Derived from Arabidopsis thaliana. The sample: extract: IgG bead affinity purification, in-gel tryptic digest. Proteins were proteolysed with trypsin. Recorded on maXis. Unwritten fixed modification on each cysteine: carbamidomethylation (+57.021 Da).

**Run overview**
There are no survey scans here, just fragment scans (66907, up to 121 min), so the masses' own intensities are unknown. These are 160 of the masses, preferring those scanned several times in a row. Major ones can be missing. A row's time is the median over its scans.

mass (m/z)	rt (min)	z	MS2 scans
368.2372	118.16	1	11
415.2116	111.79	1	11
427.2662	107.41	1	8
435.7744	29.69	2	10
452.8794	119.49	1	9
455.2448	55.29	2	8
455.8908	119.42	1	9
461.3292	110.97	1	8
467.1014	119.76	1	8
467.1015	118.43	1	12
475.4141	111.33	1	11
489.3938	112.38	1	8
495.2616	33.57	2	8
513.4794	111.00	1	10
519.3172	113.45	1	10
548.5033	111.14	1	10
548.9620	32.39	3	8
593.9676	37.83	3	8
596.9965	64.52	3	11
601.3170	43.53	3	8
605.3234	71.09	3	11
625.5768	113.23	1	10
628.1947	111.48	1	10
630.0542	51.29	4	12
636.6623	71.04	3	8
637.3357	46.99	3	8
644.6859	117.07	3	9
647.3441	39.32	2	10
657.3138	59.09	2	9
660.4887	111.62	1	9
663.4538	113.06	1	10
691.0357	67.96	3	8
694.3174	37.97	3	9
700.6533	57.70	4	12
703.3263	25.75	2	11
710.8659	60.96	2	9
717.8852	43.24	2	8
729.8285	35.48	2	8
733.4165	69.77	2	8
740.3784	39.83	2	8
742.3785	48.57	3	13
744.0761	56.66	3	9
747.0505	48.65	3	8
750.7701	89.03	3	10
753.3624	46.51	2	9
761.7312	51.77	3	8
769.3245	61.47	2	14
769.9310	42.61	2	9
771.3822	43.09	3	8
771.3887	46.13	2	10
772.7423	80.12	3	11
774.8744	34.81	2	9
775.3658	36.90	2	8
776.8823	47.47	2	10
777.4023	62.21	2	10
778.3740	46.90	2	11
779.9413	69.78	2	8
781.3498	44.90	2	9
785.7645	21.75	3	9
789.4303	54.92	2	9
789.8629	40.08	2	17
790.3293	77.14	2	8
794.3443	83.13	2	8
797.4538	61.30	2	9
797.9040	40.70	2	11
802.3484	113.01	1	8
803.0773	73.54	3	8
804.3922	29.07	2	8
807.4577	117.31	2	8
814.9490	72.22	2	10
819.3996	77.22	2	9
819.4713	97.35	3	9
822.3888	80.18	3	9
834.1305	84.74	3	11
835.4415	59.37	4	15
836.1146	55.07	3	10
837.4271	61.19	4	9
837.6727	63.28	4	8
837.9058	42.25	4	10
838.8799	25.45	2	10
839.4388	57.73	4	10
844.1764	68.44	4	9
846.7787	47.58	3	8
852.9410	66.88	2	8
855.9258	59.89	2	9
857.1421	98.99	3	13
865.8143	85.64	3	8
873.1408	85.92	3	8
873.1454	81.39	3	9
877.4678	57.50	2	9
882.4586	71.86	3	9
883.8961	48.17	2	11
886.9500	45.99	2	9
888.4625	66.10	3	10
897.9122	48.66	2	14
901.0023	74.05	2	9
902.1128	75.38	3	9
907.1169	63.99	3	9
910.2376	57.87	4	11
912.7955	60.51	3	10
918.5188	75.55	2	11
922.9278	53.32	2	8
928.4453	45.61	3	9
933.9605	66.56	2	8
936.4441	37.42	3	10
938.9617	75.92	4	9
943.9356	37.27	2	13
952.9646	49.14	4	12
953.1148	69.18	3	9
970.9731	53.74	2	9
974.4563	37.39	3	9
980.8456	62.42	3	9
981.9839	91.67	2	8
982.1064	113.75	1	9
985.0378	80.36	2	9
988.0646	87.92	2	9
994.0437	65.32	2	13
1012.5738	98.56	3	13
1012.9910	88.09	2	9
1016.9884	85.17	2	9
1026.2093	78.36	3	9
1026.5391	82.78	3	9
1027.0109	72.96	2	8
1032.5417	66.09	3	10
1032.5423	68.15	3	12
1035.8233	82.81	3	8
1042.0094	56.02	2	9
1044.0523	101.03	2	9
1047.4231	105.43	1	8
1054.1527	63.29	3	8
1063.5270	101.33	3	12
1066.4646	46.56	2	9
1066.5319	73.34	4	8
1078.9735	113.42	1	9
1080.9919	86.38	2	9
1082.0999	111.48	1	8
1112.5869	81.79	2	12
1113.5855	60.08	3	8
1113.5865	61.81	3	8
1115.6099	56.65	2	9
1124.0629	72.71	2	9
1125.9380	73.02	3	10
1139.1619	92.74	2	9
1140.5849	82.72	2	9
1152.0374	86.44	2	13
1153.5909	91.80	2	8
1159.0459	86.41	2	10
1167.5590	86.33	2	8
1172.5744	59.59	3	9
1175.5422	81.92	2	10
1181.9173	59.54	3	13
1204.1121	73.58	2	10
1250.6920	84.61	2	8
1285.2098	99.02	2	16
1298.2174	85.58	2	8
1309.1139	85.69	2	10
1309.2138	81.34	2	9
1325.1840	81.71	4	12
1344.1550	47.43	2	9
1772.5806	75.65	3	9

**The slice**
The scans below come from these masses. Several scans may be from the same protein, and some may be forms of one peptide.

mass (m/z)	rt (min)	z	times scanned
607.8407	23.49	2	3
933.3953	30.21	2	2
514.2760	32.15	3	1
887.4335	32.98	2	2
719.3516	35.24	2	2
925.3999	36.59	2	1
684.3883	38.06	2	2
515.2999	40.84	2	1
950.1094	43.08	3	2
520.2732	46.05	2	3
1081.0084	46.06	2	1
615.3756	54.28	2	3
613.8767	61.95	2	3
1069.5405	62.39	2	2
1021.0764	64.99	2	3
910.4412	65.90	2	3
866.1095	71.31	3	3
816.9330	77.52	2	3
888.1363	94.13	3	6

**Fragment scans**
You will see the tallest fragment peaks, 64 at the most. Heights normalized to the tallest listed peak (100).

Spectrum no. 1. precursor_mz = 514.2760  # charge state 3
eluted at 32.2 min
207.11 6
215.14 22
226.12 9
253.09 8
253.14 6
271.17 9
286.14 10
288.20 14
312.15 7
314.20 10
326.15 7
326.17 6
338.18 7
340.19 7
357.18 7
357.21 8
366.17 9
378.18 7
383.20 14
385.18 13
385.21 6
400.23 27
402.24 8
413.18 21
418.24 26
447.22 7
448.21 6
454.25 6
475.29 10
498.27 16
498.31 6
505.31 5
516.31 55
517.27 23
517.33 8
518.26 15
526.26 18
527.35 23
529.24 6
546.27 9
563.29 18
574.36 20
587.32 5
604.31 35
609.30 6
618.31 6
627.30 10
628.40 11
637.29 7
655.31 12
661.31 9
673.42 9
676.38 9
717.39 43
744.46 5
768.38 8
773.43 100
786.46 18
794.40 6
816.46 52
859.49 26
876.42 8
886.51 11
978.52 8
Interpreted peaks:
400.23  y(3) +PQR
563.29  y(4) +Y
676.38  y(5) +I
773.43  y(6) +P
886.51  y(7) +L
655.31  b(6)
768.38  b(7) +L
978.52  b(9) +PI
383.20  y(3)-NH3
546.27  y(4)-NH3
312.15  b(3)-H2O
637.29  b(6)-H2O
215.14  a(2)
326.15  int(TSH)
338.18  int(SHL)
413.18  int(STSH)
Matches:
1. LESTSHLPIYPQR (90%)

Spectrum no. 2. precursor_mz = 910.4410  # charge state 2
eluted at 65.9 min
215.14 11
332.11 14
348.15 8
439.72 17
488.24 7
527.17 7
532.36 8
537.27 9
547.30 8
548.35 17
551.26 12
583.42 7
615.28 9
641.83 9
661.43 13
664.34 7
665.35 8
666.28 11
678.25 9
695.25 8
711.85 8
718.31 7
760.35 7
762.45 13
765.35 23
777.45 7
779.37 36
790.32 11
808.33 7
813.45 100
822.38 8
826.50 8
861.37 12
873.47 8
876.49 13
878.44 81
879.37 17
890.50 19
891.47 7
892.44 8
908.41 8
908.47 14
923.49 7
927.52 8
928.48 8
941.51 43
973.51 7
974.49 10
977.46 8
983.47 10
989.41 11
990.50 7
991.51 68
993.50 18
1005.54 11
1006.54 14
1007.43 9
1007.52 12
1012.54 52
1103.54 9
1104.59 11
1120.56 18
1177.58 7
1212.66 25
Interpreted peaks:
813.45  y(7)
941.51  y(8) +Q
1012.54  y(9) +A
1212.66  y(11) +SL
332.11  b(3) +TDD
695.25  b(6) +FES
808.33  b(7) +L
879.37  b(8) +A
1007.43  b(9) +Q
923.49  y(8)-H2O
790.32  b(7)-H2O
861.37  b(8)-H2O
Matches:
1. TDDFESLAQPLEDIAR (90%)

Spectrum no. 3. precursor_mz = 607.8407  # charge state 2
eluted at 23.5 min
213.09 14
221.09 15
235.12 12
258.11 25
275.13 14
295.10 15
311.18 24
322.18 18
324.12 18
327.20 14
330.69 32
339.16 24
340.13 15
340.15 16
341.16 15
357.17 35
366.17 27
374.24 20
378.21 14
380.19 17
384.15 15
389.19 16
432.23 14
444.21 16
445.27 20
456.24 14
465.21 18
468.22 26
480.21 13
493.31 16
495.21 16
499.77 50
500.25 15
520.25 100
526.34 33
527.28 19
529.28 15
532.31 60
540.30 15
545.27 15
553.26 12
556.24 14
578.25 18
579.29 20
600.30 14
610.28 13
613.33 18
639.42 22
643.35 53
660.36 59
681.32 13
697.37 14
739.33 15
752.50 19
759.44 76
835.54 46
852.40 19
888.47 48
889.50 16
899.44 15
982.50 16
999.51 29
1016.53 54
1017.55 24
Interpreted peaks:
374.24  y(3) +NLK
445.27  y(4) +A
532.31  y(5) +S
660.36  y(6) +Q
330.69  y(6)++
759.44  y(7) +V
888.47  y(8) +E
1016.53  y(9) +Q
327.20  b(3) +VVQ
456.24  b(4) +E
643.35  y(6)-NH3
322.18  y(6)-NH3++
999.51  y(9)-NH3
499.77  y(9)-H2O++
339.16  int(VQE-H2O)
357.17  int(VQE)
444.21  int(EVQS)
Matches:
1. VVQEVQSANLK (99%)

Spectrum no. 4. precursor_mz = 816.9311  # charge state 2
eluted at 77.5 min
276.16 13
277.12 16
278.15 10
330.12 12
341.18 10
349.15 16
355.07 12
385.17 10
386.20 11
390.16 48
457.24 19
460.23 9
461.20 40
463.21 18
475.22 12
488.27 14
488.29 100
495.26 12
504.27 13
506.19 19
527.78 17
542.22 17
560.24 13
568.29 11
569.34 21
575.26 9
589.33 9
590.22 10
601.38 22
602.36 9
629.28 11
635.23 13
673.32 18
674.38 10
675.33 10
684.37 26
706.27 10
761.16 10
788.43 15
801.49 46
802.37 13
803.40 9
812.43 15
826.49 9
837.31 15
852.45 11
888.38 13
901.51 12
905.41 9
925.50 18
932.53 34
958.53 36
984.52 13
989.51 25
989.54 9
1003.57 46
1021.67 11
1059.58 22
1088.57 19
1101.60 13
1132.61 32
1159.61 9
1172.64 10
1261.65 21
Interpreted peaks:
276.16  y(2) +TR
674.38  y(6)
788.43  y(7) +N
901.51  y(8) +I
958.53  y(9) +G
1059.58  y(10) +T
1172.64  y(11) +L
390.16  b(3) +(+42.01)-AFE
461.20  b(4) +A
675.33  b(6) +LT
386.20  y(7)-NH3++
Matches:
1. (+42.01)-AFEALTGINGDLITR (99%)

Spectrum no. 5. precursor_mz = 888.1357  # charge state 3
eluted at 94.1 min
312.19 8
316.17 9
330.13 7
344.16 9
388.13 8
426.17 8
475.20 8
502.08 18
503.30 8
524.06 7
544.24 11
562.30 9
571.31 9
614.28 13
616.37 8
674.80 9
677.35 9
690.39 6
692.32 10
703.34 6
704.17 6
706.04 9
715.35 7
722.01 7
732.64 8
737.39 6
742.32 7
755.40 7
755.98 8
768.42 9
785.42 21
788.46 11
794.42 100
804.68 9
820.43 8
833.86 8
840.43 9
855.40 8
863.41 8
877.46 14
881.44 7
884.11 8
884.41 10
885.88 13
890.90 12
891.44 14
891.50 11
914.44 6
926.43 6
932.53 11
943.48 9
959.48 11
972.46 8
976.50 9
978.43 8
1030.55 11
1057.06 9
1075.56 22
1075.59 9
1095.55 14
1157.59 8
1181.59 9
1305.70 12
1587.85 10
Interpreted peaks:
503.30  y(4)
616.37  y(5) +L
1587.85  y(14)
794.42  y(14)++
863.41  b(8)
976.50  b(9) +L
1075.56  b(10) +V
737.39  y(13)-NH3++
785.42  y(14)-H2O++
891.50  y(16)-H2O++
544.24  int(PPSDF)
Matches:
1. LDDGTTLFLVPPSDFLTDVLQVTR (60%)

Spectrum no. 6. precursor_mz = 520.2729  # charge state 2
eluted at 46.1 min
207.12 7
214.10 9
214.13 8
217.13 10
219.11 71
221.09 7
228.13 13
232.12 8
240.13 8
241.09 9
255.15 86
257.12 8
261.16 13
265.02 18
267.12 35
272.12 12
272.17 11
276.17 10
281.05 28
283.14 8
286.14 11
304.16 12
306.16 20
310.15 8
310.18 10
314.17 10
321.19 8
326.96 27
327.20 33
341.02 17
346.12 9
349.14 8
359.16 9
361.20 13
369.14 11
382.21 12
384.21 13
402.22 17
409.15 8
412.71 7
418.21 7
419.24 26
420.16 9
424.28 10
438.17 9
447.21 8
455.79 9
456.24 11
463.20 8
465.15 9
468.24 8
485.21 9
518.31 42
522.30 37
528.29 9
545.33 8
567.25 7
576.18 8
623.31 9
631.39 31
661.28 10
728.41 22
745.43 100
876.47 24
Interpreted peaks:
272.17  y(2) +PR
419.24  y(3) +F
518.31  y(4) +V
631.39  y(5) +L
745.43  y(6) +N
876.47  y(7) +M
409.15  b(3) +YMN
255.15  y(2)-NH3
402.22  y(3)-NH3
728.41  y(6)-NH3
267.12  a(2)
327.20  int(NLV)
Matches:
1. YMNLVFPR (99%)

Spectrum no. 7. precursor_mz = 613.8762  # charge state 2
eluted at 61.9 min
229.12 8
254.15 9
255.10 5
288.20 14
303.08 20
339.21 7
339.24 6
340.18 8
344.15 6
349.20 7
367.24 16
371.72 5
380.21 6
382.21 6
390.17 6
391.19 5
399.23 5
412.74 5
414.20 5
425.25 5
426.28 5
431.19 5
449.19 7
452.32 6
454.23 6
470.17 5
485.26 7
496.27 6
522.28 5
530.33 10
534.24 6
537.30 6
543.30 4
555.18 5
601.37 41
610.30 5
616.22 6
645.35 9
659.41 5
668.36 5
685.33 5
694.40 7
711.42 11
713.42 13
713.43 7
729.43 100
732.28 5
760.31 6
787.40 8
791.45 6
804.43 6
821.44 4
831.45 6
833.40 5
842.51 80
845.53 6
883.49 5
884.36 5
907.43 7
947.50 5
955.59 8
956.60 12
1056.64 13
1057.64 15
Interpreted peaks:
288.20  y(2) +LR
530.33  y(4) +LE
601.37  y(5) +A
729.43  y(6) +Q
842.51  y(7) +L
955.59  y(8) +L
1056.64  y(9) +T
399.23  y(3)-H2O
711.42  y(6)-H2O
254.15  b(3)-H2O
367.24  b(4)-H2O
1057.64  y(9) isotope
Matches:
1. GITLLQALELR (99%)

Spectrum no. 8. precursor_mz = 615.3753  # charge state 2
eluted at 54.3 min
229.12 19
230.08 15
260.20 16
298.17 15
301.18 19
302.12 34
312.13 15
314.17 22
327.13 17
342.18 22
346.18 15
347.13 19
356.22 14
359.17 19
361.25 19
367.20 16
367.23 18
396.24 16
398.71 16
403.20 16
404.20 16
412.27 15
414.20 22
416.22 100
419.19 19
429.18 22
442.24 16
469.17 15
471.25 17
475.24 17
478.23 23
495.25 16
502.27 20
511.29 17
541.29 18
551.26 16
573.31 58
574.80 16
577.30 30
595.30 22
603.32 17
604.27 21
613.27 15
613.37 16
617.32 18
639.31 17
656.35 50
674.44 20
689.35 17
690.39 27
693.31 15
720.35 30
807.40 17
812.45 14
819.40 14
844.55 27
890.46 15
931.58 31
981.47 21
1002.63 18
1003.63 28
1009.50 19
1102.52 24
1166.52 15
Interpreted peaks:
260.20  y(2) +LK
361.25  y(3) +T
674.44  y(6) +ISI
844.55  y(8) +GL
931.58  y(9) +S
1002.63  y(10) +A
Matches:
1. NIASGLISITLK (90%)

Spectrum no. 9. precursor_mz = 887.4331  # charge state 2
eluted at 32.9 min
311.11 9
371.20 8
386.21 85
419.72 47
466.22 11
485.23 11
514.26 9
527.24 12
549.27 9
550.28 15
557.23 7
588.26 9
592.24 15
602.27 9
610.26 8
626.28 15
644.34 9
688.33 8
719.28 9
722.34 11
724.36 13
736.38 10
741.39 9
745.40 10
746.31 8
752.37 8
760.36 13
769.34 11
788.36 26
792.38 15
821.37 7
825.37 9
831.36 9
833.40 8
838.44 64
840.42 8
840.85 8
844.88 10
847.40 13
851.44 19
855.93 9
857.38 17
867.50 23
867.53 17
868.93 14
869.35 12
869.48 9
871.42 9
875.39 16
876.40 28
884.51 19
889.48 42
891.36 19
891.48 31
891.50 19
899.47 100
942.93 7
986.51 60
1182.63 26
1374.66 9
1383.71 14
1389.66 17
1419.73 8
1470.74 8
Interpreted peaks:
386.21  y(4)
549.27  y(5) +Y
745.40  y(7) +PV
899.47  y(9) +PG
986.51  y(10) +S
1182.63  y(12) +PV
1383.71  y(15) +SGG
1470.74  y(16) +S
592.24  b(7)
788.36  b(9) +PV
875.39  b(10) +S
857.38  b(10)-H2O
847.40  a(10)
Matches:
1. GM(+15.99)VSSGGPVSPGPVYPGGR (90%)

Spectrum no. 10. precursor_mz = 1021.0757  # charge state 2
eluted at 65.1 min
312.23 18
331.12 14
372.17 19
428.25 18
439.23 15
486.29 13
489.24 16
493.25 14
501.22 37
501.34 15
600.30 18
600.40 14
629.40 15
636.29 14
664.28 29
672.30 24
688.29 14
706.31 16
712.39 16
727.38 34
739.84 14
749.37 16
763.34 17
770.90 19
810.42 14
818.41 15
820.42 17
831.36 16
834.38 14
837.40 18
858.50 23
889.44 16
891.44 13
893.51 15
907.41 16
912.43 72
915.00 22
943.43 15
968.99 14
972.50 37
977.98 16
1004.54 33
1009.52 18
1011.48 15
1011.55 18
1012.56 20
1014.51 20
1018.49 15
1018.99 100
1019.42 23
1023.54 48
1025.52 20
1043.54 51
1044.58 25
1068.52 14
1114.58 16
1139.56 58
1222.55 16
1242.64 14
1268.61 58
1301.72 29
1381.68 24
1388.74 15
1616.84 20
Interpreted peaks:
629.40  y(5)
858.50  y(7) +TQ
1044.58  y(8) +W
1301.72  y(11) +GLS
1388.74  y(12) +S
1616.84  y(14) +NN
915.00  y(16)++ +VL
312.23  b(3) +VLV
1114.58  y(9)-NH3
893.51  b(9)-NH3
1012.56  parent-NH3++
Matches:
1. VLVLNNSGLSWTQVEILR (90%)

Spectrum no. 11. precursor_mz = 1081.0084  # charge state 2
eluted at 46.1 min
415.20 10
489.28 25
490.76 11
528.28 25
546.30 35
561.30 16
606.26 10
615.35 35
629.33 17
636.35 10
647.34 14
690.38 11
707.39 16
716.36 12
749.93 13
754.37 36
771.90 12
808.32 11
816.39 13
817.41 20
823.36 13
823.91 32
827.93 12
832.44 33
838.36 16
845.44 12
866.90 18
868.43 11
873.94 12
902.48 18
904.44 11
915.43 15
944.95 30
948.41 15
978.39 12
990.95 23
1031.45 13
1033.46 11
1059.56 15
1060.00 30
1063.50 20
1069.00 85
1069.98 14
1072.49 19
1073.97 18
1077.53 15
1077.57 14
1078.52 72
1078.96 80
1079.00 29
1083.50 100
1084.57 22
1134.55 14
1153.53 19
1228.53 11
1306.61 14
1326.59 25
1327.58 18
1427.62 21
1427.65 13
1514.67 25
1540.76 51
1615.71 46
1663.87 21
Interpreted peaks:
489.28  y(4)
636.35  y(5) +F
707.39  y(6) +A
1427.65  y(13)
1514.67  y(14) +S
1615.71  y(15) +T
915.43  y(17)++ +TI
546.30  b(5)
647.34  b(6) +T
1326.59  b(13)
415.20  b(4)-H2O
528.28  b(5)-H2O
629.33  b(6)-H2O
716.36  b(7)-H2O
817.41  b(8)-H2O
904.44  b(9)-H2O
1078.52  b(11)-H2O
1072.49  parent-NH3++
Matches:
1. MISTITSTSSSDDQAFNSLR (90%)

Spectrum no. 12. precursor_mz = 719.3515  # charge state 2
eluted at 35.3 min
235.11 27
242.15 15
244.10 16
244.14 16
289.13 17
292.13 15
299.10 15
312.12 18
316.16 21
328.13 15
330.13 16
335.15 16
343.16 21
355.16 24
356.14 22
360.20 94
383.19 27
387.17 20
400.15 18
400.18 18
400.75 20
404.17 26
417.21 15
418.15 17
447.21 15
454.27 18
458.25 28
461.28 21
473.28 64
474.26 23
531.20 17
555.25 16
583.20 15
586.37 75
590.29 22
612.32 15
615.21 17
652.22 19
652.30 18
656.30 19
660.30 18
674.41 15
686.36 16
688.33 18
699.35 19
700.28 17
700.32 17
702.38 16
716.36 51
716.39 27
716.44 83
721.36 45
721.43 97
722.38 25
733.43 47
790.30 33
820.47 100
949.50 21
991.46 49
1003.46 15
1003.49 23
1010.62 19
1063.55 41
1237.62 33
Interpreted peaks:
360.20  y(3) +GQR
473.28  y(4) +I
586.37  y(5) +I
733.43  y(6) +F
820.47  y(7) +S
949.50  y(8) +E
1063.55  y(9) +N
1237.62  y(11) +SS
418.15  int(ESSN)
Matches:
1. AESSNESFIIGQR (99%)

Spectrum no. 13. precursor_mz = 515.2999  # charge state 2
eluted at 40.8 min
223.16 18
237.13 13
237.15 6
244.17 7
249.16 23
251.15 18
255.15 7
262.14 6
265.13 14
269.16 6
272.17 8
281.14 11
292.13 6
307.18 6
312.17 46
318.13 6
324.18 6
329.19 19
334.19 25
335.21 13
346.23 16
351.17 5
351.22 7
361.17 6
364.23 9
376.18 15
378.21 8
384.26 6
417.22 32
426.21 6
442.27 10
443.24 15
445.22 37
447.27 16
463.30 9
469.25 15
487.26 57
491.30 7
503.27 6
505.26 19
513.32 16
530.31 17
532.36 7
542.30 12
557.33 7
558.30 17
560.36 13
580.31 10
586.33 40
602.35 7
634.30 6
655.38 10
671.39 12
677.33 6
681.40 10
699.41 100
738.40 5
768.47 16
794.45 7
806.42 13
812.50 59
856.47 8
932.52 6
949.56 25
Interpreted peaks:
262.14  y(2) +DK
376.18  y(4) +GG
602.35  y(6) +LL
768.47  b(8)
Matches:
1. VSIQLLGGDK (90%)

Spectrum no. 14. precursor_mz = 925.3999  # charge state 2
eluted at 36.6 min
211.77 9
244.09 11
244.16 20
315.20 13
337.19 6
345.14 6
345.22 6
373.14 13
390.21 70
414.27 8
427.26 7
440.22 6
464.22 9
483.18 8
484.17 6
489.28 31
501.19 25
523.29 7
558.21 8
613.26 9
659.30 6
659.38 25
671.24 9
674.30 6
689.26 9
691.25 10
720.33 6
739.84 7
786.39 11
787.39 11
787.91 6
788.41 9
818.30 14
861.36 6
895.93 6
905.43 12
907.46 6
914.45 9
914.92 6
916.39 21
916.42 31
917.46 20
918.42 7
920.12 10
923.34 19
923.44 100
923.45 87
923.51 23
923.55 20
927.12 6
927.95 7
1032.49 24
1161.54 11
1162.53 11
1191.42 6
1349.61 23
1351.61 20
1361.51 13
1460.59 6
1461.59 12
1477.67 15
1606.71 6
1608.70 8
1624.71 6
Interpreted peaks:
390.21  y(3) +SQR
489.28  y(4) +V
659.38  y(6) +GL
917.46  y(8) +EE
1032.49  y(9) +D
1161.54  y(10) +E
1349.61  y(12) +GM
1477.67  y(13) +Q
1606.71  y(14) +E
861.36  y(15)++ +D
244.09  b(3) +GAD
373.14  b(4) +E
501.19  b(5) +Q
558.21  b(6) +G
689.26  b(7) +M
818.30  b(8) +E
1191.42  b(11) +DEE
1361.51  b(13) +GL
1460.59  b(14) +V
483.18  b(5)-H2O
484.17  b(5)-NH3
671.24  b(7)-H2O
345.14  a(4)
916.39  parent-H2O++
Matches:
1. GADEQGMEDEEGLVSQR (99%)
Likely also present: KPESEDVFMEEDVAPK (2+), giving y(3) 315.20, y(4) 414.27, y(7) 787.39, y(8) 918.42, y(14) 1624.71

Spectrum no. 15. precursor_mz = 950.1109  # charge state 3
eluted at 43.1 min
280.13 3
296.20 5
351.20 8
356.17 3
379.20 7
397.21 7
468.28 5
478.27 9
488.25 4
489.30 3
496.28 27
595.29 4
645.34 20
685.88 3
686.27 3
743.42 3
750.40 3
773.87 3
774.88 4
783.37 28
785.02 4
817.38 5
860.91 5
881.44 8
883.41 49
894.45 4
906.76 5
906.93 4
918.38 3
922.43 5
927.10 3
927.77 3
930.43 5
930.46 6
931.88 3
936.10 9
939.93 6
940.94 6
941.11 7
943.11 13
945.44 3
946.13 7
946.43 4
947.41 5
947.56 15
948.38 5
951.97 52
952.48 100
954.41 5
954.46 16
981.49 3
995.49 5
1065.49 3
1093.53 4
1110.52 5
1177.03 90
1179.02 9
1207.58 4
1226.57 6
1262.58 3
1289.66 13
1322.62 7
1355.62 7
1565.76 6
Interpreted peaks:
860.91  y(14)++
1177.03  y(19)++
1226.57  y(20)++ +V
883.41  y(22)+++ +PV
397.21  b(4)
496.28  b(5) +V
280.13  b(3)-H2O
379.20  b(4)-H2O
478.27  b(5)-H2O
1110.52  b(10)-H2O
1207.58  b(11)-H2O
468.28  a(5)
296.20  int(PVV)
Matches:
1. EAPVVPNEEYPERPGEPDCPYYIK (60%)

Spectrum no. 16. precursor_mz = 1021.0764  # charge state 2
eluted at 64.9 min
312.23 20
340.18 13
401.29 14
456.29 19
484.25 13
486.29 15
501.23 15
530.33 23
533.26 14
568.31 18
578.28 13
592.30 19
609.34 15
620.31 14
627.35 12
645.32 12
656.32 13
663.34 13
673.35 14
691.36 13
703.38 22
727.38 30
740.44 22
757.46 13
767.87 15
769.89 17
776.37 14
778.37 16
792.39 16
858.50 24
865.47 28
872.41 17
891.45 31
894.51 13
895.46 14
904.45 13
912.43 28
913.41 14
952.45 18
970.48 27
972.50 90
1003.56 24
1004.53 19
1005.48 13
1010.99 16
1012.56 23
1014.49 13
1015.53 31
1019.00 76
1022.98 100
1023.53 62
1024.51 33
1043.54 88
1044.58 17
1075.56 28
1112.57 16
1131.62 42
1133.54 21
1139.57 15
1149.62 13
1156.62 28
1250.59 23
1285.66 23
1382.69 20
Same precursor as scan 10 and at about the same time. Recurring here: scan 10's b(3), y(7) and y(8).
Interpreted peaks:
401.29  y(3) +ILR
530.33  y(4) +E
757.46  y(6) +QV
858.50  y(7) +T
1044.58  y(8) +W
1131.62  y(9) +S
865.47  y(15)++
312.23  b(3) +VLV
740.44  b(7)
1012.56  parent-NH3++
Matches:
1. VLVLNNSGLSWTQVEILR (90%)

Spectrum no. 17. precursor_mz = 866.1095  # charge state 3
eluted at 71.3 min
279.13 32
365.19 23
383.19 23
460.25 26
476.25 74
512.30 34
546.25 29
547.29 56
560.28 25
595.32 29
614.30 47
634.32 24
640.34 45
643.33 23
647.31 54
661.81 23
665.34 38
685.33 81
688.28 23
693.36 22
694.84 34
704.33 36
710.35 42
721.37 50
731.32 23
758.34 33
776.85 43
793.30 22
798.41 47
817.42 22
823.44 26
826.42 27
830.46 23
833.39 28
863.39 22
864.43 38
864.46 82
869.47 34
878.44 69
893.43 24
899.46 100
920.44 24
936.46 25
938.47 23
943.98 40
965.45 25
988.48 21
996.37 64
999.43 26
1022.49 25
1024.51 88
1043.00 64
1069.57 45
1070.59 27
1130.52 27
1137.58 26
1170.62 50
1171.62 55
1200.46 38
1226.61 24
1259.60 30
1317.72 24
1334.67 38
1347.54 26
Interpreted peaks:
476.25  y(4)
547.29  y(5) +A
710.35  y(6) +Y
823.44  y(7) +I
1024.51  y(9) +SN
Matches:
1. VIALDPEDAGTYTLLSNIYANSQK (90%)

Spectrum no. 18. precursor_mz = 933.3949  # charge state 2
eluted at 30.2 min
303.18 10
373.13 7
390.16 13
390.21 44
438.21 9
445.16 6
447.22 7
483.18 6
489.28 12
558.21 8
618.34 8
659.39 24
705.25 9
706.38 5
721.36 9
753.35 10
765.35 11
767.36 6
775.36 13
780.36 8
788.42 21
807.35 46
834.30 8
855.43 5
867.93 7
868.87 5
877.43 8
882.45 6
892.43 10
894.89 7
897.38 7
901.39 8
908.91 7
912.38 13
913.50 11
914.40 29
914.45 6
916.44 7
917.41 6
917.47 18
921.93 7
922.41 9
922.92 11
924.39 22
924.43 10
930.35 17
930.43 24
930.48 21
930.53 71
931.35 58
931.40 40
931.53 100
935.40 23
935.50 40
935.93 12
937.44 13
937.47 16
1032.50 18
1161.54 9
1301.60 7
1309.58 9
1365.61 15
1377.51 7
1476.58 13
Against scan 14, this peptide measures about 15.99 Da heavier. The peaks in common include that scan's b(4), b(6), y(3), y(4), y(6), y(8), y(9) and y(10). Shifted by that mass: scan 14's b(7) to 705.25, b(8) to 834.30, b(13) to 1377.51, b(14) to 1476.58, y(12) to 1365.61.
Interpreted peaks:
303.18  y(2) +QR
390.21  y(3) +S
489.28  y(4) +V
659.39  y(6) +GL
788.42  y(7) +E
917.47  y(8) +E
1032.50  y(9) +D
1161.54  y(10) +E
1365.61  y(12) +GM(+15.99)
373.13  b(4)
558.21  b(6) +QG
705.25  b(7) +M(+15.99)
834.30  b(8) +E
1377.51  b(13)
1476.58  b(14) +V
1301.60  y(12)-CH4SO
483.18  b(5)-H2O
901.39  parent-CH4SO++
924.39  parent-H2O++
Matches:
1. GADEQGM(+15.99)EDEEGLVSQR (99%)

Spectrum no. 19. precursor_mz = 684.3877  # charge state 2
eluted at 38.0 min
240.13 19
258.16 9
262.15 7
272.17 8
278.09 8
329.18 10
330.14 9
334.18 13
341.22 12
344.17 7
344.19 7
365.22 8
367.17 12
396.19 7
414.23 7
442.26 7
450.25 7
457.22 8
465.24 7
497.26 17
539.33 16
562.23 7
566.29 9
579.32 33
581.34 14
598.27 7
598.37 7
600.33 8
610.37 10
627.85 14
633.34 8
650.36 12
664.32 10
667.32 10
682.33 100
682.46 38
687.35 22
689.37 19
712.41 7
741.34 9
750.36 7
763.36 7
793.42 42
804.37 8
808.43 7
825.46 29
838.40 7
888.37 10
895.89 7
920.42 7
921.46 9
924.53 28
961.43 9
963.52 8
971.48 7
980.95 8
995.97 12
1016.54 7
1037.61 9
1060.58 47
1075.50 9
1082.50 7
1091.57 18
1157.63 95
Interpreted peaks:
793.42  y(7)
1060.58  y(10) +PAV
1157.63  y(11) +P
579.32  y(11)++
627.85  y(12)++ +P
365.22  int(PPAV)
Matches:
1. LPPPAVPVTASYR (90%)
Likely also present: ISQLVNTAPGIPR (2+), giving y(2) 272.17, b(3) 329.18, b(4) 442.26, y(5) 539.33, y(6) 610.37, y(8) 825.46, y(9) 924.53, y(10) 1037.61

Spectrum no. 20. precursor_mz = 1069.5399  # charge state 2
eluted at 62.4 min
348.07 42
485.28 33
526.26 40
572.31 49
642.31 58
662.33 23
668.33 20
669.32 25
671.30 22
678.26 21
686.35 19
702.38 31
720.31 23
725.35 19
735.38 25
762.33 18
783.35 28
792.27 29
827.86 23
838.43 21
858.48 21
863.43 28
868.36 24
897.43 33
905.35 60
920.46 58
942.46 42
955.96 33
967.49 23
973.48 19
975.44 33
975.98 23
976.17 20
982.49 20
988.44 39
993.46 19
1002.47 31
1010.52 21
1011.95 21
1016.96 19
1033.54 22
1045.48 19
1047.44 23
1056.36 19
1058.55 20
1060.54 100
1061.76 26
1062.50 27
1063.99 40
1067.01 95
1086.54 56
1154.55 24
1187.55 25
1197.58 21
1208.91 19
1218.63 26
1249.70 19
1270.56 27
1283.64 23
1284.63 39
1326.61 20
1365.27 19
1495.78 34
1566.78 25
Interpreted peaks:
485.28  y(4)
572.31  y(5) +S
735.38  y(6) +Y
863.43  y(7) +Q
920.46  y(8) +G
1033.54  y(9) +I
1283.64  y(11) +SY
642.31  y(11)++
1218.63  b(12)
1566.78  b(15) +GQY
668.33  b(7)-NH3
725.35  b(8)-NH3
838.43  b(9)-NH3
1060.54  parent-H2O++
Matches:
1. QGGLTDLGLSYIGQYSPNVR (80%)

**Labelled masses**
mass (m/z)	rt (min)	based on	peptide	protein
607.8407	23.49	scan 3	VVQEVQSANLK	DUF7081 domain-containing protein (A0A5S9XF08)
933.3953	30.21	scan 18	GADEQGM(+15.99)EDEEGLVSQR	COI1
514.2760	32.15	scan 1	LESTSHLPIYPQR	HUA1
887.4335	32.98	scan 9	GM(+15.99)VSSGGPVSPGPVYPGGR	EIF(ISO)4G1
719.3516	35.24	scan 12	AESSNESFIIGQR	TFCE
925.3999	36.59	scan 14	GADEQGMEDEEGLVSQR	COI1
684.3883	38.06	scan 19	LPPPAVPVTASYR	FPA
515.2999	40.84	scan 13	VSIQLLGGDK	TFCE
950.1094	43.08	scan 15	EAPVVPNEEYPERPGEPDCPYYIK (uncertain)	HUA1, if the peptide is right
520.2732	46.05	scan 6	YMNLVFPR	COI1
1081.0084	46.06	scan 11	MISTITSTSSSDDQAFNSLR	TFCE
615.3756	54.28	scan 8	NIASGLISITLK	TFCE
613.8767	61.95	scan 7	GITLLQALELR	TFCE
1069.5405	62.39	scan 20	QGGLTDLGLSYIGQYSPNVR (uncertain)	COI1, if the peptide is right
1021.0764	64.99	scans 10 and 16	VLVLNNSGLSWTQVEILR	TFCE
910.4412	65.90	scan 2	TDDFESLAQPLEDIAR	PDIL1-6
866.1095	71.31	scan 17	VIALDPEDAGTYTLLSNIYANSQK	PCMP-H44
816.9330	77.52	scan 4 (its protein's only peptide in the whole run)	(+42.01)-AFEALTGINGDLITR	EDS1 (rests on one peptide)
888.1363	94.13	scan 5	LDDGTTLFLVPPSDFLTDVLQVTR (uncertain)	FPA, if the peptide is right

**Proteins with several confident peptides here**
- Scans 6, 14 and 18: 2 peptides of Coronatine-insensitive protein 1 (COI1, O04197). These scans cover residues 263-270 and 352-368 of its 592 residues. Scan 20 may belong here too.
- Scans 7, 8, 10, 11, 12, 13 and 16: 6 peptides of Tubulin-folding cofactor E (TFCE, Q8GRL7). These scans cover residues 3-15, 83-93, 116-125, 213-230, 245-264 and 441-452 of its 531 residues.